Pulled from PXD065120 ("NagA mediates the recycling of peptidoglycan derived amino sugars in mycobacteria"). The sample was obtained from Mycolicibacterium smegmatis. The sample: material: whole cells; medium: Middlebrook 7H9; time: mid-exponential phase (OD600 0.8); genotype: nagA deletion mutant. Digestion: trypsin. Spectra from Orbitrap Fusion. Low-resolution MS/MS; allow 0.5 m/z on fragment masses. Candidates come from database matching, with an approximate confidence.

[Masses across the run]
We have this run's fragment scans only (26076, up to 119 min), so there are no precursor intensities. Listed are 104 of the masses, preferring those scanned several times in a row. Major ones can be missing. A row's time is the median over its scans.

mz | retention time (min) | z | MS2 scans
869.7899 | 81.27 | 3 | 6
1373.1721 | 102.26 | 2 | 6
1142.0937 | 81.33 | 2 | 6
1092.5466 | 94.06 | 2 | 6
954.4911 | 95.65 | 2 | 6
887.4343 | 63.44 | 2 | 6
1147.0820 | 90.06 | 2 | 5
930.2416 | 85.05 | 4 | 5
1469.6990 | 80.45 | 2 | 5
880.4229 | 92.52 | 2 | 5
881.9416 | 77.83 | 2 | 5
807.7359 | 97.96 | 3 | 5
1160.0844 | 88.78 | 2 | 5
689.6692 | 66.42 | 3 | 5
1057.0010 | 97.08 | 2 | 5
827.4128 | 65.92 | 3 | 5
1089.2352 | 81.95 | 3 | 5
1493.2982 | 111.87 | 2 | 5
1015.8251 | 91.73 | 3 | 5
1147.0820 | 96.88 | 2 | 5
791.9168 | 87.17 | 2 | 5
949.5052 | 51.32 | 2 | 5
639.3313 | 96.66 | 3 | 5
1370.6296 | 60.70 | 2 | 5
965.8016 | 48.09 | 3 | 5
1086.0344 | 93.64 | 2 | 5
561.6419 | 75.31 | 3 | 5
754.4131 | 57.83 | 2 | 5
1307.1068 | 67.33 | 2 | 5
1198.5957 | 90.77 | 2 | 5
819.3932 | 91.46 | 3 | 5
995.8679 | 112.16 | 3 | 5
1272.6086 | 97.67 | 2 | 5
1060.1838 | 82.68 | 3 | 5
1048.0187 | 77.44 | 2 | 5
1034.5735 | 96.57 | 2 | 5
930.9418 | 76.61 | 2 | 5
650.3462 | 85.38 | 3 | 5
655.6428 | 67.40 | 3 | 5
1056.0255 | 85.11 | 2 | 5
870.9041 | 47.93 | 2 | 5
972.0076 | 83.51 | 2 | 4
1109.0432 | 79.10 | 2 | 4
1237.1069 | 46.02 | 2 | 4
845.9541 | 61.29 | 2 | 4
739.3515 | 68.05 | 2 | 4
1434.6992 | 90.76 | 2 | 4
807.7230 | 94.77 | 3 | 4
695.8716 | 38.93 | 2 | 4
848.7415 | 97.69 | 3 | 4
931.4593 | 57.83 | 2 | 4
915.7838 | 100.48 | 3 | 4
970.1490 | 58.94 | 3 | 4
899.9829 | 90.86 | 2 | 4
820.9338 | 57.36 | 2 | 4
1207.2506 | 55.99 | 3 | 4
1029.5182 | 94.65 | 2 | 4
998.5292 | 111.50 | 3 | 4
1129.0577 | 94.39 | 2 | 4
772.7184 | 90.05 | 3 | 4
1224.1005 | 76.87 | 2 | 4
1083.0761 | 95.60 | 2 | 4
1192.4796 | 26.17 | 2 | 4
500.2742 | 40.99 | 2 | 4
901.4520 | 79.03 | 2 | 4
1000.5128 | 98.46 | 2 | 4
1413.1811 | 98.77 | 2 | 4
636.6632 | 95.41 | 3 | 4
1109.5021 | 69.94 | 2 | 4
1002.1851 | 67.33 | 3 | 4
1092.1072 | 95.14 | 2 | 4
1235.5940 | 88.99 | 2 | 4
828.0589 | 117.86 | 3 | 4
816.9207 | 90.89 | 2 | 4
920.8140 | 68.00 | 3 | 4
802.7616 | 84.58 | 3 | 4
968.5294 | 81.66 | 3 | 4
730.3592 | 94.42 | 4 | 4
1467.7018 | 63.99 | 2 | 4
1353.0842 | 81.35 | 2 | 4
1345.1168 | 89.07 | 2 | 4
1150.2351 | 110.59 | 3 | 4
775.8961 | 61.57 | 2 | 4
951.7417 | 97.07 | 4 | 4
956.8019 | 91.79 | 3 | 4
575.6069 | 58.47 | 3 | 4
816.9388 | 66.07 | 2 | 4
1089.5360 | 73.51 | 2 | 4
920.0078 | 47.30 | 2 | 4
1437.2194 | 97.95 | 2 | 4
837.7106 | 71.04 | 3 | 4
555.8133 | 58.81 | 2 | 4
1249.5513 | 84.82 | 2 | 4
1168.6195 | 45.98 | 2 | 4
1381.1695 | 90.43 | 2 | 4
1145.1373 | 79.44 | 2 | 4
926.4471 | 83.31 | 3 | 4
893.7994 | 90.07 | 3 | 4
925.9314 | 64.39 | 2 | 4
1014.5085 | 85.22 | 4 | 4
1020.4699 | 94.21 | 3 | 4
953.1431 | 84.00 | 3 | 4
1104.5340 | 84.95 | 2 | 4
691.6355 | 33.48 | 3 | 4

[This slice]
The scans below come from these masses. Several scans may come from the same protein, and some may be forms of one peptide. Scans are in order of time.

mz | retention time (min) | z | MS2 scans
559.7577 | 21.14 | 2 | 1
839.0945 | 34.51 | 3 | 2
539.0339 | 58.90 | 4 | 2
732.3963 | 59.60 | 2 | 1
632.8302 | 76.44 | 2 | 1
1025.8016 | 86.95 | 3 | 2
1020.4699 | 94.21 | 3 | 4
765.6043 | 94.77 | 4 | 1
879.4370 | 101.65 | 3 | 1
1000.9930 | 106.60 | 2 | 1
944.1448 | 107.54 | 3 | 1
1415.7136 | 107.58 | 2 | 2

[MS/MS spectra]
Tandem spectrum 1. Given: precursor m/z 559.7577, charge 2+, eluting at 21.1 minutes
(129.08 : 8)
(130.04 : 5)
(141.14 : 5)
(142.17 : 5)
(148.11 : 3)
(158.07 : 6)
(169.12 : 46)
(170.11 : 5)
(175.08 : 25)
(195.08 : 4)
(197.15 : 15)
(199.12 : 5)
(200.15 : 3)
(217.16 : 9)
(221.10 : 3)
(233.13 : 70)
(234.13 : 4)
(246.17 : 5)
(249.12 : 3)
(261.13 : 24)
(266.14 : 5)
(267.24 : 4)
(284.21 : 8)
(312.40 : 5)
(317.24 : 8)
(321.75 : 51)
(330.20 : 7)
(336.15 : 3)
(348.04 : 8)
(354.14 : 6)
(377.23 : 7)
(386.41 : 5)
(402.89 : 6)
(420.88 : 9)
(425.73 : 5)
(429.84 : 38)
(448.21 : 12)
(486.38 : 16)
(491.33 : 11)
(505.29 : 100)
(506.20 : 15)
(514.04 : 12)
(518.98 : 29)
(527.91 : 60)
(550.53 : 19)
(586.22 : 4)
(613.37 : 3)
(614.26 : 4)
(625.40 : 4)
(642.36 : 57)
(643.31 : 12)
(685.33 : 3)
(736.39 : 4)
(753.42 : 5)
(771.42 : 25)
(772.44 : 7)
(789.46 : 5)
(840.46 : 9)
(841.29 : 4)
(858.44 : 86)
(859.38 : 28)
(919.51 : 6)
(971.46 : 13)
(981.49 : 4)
Match: M(+15.99)LSEHGMAAR
Reliability: 99%
Source protein: Coproheme decarboxylase (chdC, A0QW25)
Fragment matches: [(158.07, "y1-NH3"), (175.08, "y1"), (233.13, "a2"), (246.17, "y2"), (261.13, "b2"), (317.24, "y3"), (321.75, "y6 2+"), (330.20, "b3-H2O"), (348.04, "b3"), (420.88, "y8-H2O 2+"), (429.84, "y8 2+"), (448.21, "y4"), (486.38, "y9 2+"), (505.29, "y5"), (506.20, "y5 isotope"), (550.53, "precursor-H2O 2+"), (614.26, "b5"), (625.40, "y6-NH3"), (642.36, "y6"), (643.31, "y6 isotope"), (753.42, "y7-H2O"), (771.42, "y7"), (772.44, "y7 isotope"), (840.46, "y8-H2O"), (858.44, "y8"), (859.38, "y8 isotope"), (971.46, "y9")]

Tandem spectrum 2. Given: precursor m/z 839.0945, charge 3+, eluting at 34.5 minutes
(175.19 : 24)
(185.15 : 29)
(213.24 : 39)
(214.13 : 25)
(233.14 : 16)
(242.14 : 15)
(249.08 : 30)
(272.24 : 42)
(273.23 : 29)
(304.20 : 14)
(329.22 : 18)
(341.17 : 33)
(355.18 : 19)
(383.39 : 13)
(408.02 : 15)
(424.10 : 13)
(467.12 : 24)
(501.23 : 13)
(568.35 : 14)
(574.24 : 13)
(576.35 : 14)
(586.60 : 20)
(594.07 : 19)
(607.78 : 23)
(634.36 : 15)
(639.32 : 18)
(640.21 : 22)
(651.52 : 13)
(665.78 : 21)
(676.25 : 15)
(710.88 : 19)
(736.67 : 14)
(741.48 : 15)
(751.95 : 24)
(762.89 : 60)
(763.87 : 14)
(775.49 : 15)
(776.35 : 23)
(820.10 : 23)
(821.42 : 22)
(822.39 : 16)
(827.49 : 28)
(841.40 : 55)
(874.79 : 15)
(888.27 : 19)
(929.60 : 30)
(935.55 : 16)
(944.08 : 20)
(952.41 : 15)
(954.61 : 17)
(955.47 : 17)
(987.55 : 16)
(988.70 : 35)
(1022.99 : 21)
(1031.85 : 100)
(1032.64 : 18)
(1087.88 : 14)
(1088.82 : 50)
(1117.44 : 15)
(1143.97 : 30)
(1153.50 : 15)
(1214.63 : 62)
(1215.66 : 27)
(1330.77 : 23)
Match: VLQLSAEHSAGAHPYLTTPEHTR
Reliability: 99%
Source protein: Luciferase-like domain-containing protein (MSMEG_1514, A0QSK8)
Fragment matches: [(175.19, "y1"), (185.15, "a2"), (213.24, "b2"), (341.17, "b3"), (467.12, "b14 3+"), (607.78, "y10 2+"), (639.32, "y5"), (651.52, "b13 2+"), (676.25, "y11 2+"), (741.48, "b7"), (776.35, "y14 2+"), (841.40, "y7"), (888.27, "y16 2+ or b17 2+"), (952.41, "y17 2+"), (954.61, "y8"), (987.55, "b19 2+"), (1031.85, "y19 2+"), (1117.44, "y9"), (1214.63, "y10"), (1215.66, "y10 isotope")]

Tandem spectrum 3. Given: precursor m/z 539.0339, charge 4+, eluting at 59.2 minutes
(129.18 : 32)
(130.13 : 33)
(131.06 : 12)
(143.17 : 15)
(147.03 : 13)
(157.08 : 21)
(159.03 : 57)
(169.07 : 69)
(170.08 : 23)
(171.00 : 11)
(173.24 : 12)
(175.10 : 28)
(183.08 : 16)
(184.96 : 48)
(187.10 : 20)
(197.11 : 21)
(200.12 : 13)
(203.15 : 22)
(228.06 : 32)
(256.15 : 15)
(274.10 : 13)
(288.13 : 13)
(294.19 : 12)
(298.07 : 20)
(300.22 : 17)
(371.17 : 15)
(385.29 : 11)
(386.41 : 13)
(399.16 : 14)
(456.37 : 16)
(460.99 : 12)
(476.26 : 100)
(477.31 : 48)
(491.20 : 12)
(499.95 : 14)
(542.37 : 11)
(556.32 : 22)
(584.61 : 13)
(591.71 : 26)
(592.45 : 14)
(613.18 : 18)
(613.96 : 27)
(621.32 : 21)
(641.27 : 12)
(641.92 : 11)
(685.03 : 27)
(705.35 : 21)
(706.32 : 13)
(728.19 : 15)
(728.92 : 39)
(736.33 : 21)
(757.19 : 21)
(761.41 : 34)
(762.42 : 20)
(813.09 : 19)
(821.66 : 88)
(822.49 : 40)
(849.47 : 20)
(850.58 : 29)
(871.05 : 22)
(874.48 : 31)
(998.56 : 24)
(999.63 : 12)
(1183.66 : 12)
Match: ISDPVWSSVALHRPAEFNK
Reliability: 99%
Source protein: Coproheme decarboxylase (chdC, A0QW25)
Fragment matches: [(129.18, "y1-H2O"), (130.13, "y1-NH3"), (147.03, "y1"), (159.03, "W immonium"), (173.24, "a2"), (183.08, "b2-H2O"), (288.13, "a3"), (298.07, "b3-H2O"), (499.95, "y8 2+"), (556.32, "y9 2+"), (591.71, "y10 2+"), (641.27, "y11 2+"), (685.03, "y12 2+"), (705.35, "y6"), (821.66, "y14 2+"), (871.05, "y15 2+"), (998.56, "y8"), (999.63, "y8 isotope")]

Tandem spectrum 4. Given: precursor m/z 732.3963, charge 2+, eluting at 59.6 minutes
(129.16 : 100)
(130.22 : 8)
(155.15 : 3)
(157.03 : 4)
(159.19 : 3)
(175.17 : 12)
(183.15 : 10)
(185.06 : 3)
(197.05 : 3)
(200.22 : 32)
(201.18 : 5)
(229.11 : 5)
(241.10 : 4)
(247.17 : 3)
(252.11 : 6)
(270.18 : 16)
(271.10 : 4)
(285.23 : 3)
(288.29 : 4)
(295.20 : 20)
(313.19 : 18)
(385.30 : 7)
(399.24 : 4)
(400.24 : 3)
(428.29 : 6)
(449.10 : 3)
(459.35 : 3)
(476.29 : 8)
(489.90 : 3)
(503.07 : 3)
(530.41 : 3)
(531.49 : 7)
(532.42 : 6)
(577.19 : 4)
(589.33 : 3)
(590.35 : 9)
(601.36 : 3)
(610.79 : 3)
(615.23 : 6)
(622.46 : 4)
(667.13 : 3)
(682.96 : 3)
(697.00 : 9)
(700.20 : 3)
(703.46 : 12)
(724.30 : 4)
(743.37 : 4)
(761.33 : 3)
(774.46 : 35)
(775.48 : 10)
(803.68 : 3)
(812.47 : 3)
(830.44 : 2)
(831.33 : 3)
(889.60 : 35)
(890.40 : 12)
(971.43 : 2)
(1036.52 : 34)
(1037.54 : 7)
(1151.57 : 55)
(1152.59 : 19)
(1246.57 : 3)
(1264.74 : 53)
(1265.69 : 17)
Match: AKLDFDALNSTIR
Reliability: 99%
Source protein: Coproheme decarboxylase (chdC, A0QW25)
Fragment matches: [(175.17, "y1"), (183.15, "b2-NH3"), (200.22, "b2"), (270.18, "y2-H2O"), (285.23, "a3"), (288.29, "y2"), (295.20, "b3-H2O"), (313.19, "b3"), (428.29, "b4"), (459.35, "y4-NH3"), (476.29, "y4"), (590.35, "y5"), (697.00, "y12 2+"), (703.46, "y6"), (743.37, "b7-H2O"), (761.33, "b7"), (774.46, "y7"), (775.48, "y7 isotope"), (889.60, "y8"), (971.43, "b9-NH3"), (1036.52, "y9"), (1037.54, "y9 isotope"), (1151.57, "y10"), (1152.59, "y10 isotope"), (1264.74, "y11"), (1265.69, "y11 isotope")]

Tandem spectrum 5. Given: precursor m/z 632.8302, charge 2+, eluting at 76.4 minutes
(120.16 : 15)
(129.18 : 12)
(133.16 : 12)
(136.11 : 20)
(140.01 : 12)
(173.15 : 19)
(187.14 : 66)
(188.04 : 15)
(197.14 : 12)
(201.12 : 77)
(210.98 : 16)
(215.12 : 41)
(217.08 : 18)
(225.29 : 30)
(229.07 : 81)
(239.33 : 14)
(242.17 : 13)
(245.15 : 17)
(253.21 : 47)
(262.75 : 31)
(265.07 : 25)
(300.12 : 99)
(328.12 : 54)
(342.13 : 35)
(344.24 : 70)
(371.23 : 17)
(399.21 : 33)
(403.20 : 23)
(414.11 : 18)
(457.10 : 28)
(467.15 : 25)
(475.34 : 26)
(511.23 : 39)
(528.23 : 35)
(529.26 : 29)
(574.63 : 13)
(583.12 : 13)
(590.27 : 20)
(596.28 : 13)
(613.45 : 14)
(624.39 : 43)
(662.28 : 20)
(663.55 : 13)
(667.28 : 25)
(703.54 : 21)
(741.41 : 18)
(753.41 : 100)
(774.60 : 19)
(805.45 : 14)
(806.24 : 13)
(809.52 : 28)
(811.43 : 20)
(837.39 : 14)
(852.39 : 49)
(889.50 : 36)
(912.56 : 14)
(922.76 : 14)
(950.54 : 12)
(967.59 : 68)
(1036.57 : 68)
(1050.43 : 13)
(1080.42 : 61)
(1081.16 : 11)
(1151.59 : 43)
Relative to scan 4, the neutral mass is about 199.13 Da lighter. Shared peaks include that scan's y5, y6, y7, y8, y9 and y10. Shifted by that mass: that scan's b4 to 229.07 (b2 here).
Match: LDFDALNSTIR
Reliability: 99%
Source protein: Coproheme decarboxylase (chdC, A0QW25)
Fragment matches: [(120.16, "F immonium"), (201.12, "a2"), (210.98, "b2-H2O"), (229.07, "b2"), (371.23, "y3-H2O"), (590.27, "y5"), (703.54, "y6"), (774.60, "y7"), (889.50, "y8"), (1036.57, "y9"), (1151.59, "y10")]

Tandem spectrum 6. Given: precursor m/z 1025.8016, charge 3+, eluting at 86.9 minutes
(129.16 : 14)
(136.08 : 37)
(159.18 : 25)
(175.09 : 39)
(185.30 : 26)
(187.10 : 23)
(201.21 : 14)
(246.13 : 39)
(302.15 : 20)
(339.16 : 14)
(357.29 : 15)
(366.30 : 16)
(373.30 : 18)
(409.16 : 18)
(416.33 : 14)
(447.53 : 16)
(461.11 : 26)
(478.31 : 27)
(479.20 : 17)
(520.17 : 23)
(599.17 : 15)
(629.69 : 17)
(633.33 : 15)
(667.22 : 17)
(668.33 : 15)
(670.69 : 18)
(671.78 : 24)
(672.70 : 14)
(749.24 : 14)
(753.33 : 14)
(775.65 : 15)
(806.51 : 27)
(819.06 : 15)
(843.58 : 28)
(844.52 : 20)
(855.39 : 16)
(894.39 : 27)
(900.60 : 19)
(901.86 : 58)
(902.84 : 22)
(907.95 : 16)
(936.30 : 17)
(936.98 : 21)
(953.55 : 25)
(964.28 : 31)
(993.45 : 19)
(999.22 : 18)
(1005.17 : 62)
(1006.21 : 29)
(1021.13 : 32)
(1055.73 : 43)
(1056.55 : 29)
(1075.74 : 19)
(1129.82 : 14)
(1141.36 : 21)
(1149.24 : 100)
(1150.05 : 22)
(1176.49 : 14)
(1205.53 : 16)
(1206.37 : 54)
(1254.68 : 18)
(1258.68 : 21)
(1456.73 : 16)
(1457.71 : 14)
Match: ADADFM(+15.99)IWTHADNVEALQSTYSDFRR
Reliability: 99%
Source protein: Coproheme decarboxylase (chdC, A0QW25)
Fragment matches: [(136.08, "Y immonium"), (159.18, "W immonium"), (175.09, "y1"), (187.10, "b2"), (373.30, "b4"), (478.31, "y3"), (520.17, "b5"), (667.22, "b6"), (843.58, "y14 2+"), (1005.17, "y17 2+"), (1055.73, "y18 2+"), (1176.49, "a10"), (1205.53, "y20 2+"), (1254.68, "y10-H2O")]

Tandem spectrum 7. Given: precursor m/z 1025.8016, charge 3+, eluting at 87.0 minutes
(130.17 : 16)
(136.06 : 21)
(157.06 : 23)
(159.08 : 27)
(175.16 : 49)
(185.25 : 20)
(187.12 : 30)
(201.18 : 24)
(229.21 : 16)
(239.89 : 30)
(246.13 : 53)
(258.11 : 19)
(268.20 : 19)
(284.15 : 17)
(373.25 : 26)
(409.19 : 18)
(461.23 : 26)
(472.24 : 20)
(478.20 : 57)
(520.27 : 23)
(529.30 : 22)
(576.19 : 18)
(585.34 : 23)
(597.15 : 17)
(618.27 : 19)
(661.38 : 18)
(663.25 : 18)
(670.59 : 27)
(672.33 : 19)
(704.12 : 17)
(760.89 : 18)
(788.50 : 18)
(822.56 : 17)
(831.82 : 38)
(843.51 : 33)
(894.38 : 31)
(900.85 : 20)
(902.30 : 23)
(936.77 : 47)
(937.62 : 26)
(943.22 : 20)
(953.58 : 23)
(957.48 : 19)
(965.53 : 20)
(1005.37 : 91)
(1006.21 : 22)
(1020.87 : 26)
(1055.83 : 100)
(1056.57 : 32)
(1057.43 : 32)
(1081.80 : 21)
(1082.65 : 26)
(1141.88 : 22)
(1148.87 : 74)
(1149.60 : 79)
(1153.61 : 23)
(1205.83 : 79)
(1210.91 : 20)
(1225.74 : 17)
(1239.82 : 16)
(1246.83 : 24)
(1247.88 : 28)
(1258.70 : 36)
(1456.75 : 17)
Same precursor as scan 6 and at about the same time. The peaks in common include that scan's b2, b4, b5, y1, y3, y17 2+ and y18 2+.
Match: ADADFM(+15.99)IWTHADNVEALQSTYSDFRR
Reliability: 99%
Source protein: Coproheme decarboxylase (chdC, A0QW25)
Fragment matches: [(136.06, "Y immonium"), (157.06, "y1-H2O"), (175.16, "y1"), (187.12, "b2"), (239.89, "y3 2+"), (258.11, "b3"), (373.25, "b4"), (461.23, "y3-NH3"), (478.20, "y3"), (520.27, "b5"), (670.59, "y17 3+"), (672.33, "y11 2+"), (704.12, "y18 3+"), (843.51, "y6 or y14 2+"), (900.85, "y15 2+"), (936.77, "y16 2+"), (1005.37, "y17 2+"), (1055.83, "y18 2+"), (1057.43, "b19-H2O 2+"), (1148.87, "y19 2+")]

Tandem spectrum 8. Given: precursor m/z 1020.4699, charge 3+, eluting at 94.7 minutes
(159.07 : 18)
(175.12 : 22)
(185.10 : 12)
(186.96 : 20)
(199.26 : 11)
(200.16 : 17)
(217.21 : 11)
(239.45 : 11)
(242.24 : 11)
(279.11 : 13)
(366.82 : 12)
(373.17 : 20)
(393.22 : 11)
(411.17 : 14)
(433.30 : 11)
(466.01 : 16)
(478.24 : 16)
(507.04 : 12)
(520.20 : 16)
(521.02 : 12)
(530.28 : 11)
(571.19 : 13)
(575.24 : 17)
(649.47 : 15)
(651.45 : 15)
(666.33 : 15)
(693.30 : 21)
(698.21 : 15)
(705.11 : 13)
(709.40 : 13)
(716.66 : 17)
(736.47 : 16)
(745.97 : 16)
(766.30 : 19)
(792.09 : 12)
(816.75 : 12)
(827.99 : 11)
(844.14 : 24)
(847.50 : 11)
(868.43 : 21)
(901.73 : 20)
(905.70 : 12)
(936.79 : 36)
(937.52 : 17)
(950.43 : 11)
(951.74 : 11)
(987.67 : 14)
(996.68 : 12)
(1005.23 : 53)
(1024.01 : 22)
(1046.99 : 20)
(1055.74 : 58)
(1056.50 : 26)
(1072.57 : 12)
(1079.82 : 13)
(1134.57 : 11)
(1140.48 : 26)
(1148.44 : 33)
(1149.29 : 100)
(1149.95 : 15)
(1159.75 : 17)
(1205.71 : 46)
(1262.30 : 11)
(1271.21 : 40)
Compared with scan 6, the neutral mass is about 16.00 Da lighter. The peaks in common include that scan's b2, b4, b5, y1, y3, y17 2+ and y18 2+. Moved by the same mass: scan 6's b6 to 651.45.
Match: ADADFMIWTHADNVEALQSTYSDFRR
Reliability: 90%
Source protein: Coproheme decarboxylase (chdC, A0QW25)
Fragment matches: [(159.07, "W immonium"), (175.12, "y1"), (186.96, "b2"), (373.17, "b4"), (478.24, "y3"), (520.20, "b5"), (575.24, "y4-H2O"), (651.45, "b6"), (766.30, "y19 3+"), (936.79, "y16 2+"), (950.43, "b8"), (1005.23, "y17 2+"), (1055.74, "y18 2+"), (1148.44, "y19 2+"), (1159.75, "y9")]

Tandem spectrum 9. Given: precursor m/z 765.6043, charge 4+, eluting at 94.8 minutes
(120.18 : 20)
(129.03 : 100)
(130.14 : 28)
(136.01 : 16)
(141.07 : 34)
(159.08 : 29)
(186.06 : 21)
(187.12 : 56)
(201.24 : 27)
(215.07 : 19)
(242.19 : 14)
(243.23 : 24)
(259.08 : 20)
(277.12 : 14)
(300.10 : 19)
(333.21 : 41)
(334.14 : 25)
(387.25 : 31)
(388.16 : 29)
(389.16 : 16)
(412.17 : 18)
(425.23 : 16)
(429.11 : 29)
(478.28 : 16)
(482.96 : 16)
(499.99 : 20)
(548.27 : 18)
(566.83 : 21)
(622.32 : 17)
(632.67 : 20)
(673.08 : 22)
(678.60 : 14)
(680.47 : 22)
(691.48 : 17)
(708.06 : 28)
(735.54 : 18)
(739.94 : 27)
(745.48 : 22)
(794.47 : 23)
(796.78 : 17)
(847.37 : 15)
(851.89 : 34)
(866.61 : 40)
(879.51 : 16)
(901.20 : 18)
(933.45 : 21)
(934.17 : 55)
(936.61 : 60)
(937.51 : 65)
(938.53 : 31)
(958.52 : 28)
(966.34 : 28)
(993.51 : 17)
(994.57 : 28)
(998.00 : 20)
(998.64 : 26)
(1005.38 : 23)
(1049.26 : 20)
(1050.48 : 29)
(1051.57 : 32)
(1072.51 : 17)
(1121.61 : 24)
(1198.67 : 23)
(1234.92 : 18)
Same neutral mass as scan 8, in a different charge state and at about the same time. Recurring here: scan 8's b2, y3, y16 2+ and y17 2+.
Match: ADADFMIWTHADNVEALQSTYSDFRR
Reliability: 90%
Source protein: Coproheme decarboxylase (chdC, A0QW25)
Fragment matches: [(120.18, "F immonium"), (136.01, "Y immonium"), (159.08, "W immonium"), (187.12, "b2"), (478.28, "y3"), (680.47, "y5"), (794.47, "b14 2+"), (901.20, "y15 2+"), (936.61, "y16 2+"), (1005.38, "y17 2+"), (1051.57, "b9")]

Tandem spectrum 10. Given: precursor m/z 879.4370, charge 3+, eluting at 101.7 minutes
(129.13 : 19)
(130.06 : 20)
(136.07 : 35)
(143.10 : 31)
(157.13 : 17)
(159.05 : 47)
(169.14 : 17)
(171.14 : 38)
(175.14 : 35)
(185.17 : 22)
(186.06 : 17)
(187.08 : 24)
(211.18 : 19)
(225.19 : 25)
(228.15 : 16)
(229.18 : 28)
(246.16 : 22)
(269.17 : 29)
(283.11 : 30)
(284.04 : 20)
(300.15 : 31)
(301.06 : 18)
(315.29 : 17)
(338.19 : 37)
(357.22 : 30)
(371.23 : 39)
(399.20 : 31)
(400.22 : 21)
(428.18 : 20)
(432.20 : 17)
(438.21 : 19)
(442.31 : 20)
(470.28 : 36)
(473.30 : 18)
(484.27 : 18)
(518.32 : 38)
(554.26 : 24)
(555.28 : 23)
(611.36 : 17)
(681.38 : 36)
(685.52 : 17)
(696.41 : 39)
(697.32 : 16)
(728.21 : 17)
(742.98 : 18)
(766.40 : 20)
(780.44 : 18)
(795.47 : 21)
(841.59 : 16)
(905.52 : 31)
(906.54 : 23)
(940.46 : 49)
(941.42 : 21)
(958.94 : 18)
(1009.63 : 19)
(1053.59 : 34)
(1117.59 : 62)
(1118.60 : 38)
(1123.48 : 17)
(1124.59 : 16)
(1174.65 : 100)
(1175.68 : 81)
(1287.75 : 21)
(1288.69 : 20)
Match: SHIPAFLAGEEPGNYIC(+57.02)VYPFVR
Reliability: 99%
Source protein: Coproheme decarboxylase (chdC, A0QW25)
Fragment matches: [(136.07, "Y immonium"), (157.13, "y1-H2O"), (175.14, "y1"), (211.18, "y3 2+"), (225.19, "b2"), (338.19, "b3"), (518.32, "y4"), (681.38, "y5"), (742.98, "y12 2+"), (766.40, "b7"), (780.44, "y6"), (940.46, "y7"), (941.42, "y7 isotope"), (1053.59, "y8")]

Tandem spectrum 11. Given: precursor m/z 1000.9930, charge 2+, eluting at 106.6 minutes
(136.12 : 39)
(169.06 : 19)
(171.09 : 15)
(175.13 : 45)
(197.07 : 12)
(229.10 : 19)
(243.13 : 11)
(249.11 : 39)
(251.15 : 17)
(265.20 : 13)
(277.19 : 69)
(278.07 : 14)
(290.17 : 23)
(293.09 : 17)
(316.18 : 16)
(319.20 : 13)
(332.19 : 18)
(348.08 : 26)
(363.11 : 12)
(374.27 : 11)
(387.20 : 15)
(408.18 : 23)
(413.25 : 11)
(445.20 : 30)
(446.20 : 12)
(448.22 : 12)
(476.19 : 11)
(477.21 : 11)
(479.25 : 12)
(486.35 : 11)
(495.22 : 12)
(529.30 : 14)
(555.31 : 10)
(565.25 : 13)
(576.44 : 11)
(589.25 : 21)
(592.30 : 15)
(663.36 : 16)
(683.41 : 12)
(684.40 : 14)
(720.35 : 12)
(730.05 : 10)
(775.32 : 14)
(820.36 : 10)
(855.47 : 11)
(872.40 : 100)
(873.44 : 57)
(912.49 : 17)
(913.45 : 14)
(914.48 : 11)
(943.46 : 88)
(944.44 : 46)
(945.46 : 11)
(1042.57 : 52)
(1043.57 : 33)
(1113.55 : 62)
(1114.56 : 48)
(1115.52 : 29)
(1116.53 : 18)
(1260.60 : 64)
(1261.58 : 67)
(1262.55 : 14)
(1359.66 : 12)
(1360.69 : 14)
Match: YLMFSVFAVAPGELGEDR
Reliability: 99%
Source protein: Coproheme decarboxylase (chdC, A0QW25)
Fragment matches: [(175.13, "y1"), (249.11, "a2"), (277.19, "b2"), (290.17, "y2"), (408.18, "b3"), (476.19, "y4"), (555.31, "b4"), (589.25, "y5"), (775.32, "y7"), (855.47, "y8-NH3"), (872.40, "y8"), (873.44, "y8 isotope"), (943.46, "y9"), (944.44, "y9 isotope"), (1042.57, "y10"), (1043.57, "y10 isotope"), (1113.55, "y11"), (1114.56, "y11 isotope"), (1260.60, "y12"), (1359.66, "y13")]

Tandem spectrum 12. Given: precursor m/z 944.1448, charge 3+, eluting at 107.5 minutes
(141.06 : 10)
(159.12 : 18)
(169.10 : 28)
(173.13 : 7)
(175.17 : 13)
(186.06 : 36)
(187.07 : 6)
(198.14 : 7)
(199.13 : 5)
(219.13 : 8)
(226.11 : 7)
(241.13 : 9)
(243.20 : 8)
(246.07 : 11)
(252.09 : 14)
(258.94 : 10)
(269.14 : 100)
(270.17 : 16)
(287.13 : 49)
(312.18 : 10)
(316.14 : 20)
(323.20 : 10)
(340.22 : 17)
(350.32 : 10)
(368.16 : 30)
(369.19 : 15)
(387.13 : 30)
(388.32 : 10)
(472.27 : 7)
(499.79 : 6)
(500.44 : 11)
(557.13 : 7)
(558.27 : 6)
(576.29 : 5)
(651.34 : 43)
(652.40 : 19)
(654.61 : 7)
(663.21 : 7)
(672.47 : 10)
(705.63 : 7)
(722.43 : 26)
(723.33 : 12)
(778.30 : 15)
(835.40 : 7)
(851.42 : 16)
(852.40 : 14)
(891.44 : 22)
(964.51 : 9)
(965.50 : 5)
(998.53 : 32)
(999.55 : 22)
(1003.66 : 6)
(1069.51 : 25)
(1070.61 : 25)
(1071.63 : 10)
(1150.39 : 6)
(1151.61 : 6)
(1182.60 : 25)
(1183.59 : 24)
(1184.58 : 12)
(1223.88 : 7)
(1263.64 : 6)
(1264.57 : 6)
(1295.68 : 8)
Match: ANTVPAFALGDYEWILAFEAPELHR
Reliability: 90%
Source protein: Coproheme decarboxylase (chdC, A0QW25)
Fragment matches: [(159.12, "W immonium"), (169.10, "b2-NH3"), (175.17, "y1"), (186.06, "b2"), (269.14, "b3-H2O"), (287.13, "b3"), (312.18, "y2"), (368.16, "b4-H2O"), (499.79, "y8 2+"), (651.34, "y5"), (652.40, "y5 isotope"), (722.43, "y6"), (723.33, "y6 isotope"), (851.42, "y7"), (964.51, "y16-H2O 2+"), (998.53, "y8"), (999.55, "y8 isotope"), (1069.51, "y9"), (1182.60, "y10"), (1263.64, "y22-H2O 2+"), (1295.68, "y11")]

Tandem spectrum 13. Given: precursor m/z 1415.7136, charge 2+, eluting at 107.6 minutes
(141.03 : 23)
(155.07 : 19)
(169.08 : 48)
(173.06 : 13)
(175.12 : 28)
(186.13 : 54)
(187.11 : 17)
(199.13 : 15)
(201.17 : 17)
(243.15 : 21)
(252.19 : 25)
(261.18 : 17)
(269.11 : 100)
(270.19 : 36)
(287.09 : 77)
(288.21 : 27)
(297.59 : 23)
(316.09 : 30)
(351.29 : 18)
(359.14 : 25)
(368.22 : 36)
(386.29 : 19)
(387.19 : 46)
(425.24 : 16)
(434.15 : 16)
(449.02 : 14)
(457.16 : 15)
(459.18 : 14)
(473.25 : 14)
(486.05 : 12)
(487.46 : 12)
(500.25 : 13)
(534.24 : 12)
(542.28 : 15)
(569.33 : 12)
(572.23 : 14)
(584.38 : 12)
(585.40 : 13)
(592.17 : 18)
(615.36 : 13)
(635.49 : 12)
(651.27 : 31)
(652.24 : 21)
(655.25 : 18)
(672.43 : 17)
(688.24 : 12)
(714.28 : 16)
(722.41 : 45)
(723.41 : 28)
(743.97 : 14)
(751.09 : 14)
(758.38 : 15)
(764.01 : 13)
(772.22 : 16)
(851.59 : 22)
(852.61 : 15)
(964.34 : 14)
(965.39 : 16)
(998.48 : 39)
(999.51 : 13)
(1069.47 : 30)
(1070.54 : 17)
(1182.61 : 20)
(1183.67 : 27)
Same neutral mass as scan 12, at another charge and at about the same time. Recurring here: that scan's b2, b3, y1, y5, y6, y8, y9 and y10.
Match: ANTVPAFALGDYEWILAFEAPELHR
Reliability: 98%
Source protein: Coproheme decarboxylase (chdC, A0QW25)
Fragment matches: [(169.08, "b2-NH3"), (175.12, "y1"), (186.13, "b2"), (269.11, "b3-H2O"), (287.09, "b3"), (368.22, "b4-H2O"), (386.29, "b4"), (425.24, "y3"), (651.27, "y5"), (722.41, "y6"), (998.48, "y8"), (999.51, "y8 isotope"), (1069.47, "y9"), (1070.54, "y9 isotope"), (1182.61, "y10")]

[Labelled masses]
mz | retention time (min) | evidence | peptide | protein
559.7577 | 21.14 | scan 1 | M(+15.99)LSEHGMAAR | chdC
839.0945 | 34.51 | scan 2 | VLQLSAEHSAGAHPYLTTPEHTR | Luciferase-like domain-containing protein (A0QSK8)
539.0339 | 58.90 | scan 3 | ISDPVWSSVALHRPAEFNK | chdC
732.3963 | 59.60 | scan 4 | AKLDFDALNSTIR | chdC
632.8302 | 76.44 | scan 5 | LDFDALNSTIR | chdC
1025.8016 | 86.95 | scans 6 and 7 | ADADFM(+15.99)IWTHADNVEALQSTYSDFRR | chdC
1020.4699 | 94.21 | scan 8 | ADADFMIWTHADNVEALQSTYSDFRR | chdC
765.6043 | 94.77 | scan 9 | ADADFMIWTHADNVEALQSTYSDFRR | chdC
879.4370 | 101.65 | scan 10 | SHIPAFLAGEEPGNYIC(+57.02)VYPFVR | chdC
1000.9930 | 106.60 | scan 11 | YLMFSVFAVAPGELGEDR | chdC
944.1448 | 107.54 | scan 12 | ANTVPAFALGDYEWILAFEAPELHR | chdC
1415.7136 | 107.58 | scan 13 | ANTVPAFALGDYEWILAFEAPELHR | chdC

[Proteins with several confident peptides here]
- Scans 1, 3, 4, 5, 6, 7, 8, 9, 10, 11, 12 and 13: 8 peptides of Coproheme decarboxylase (chdC, A0QW25). These scans cover residues 2-32, 64-89, 96-137, 152-161 and 168-192 of its 231 residues.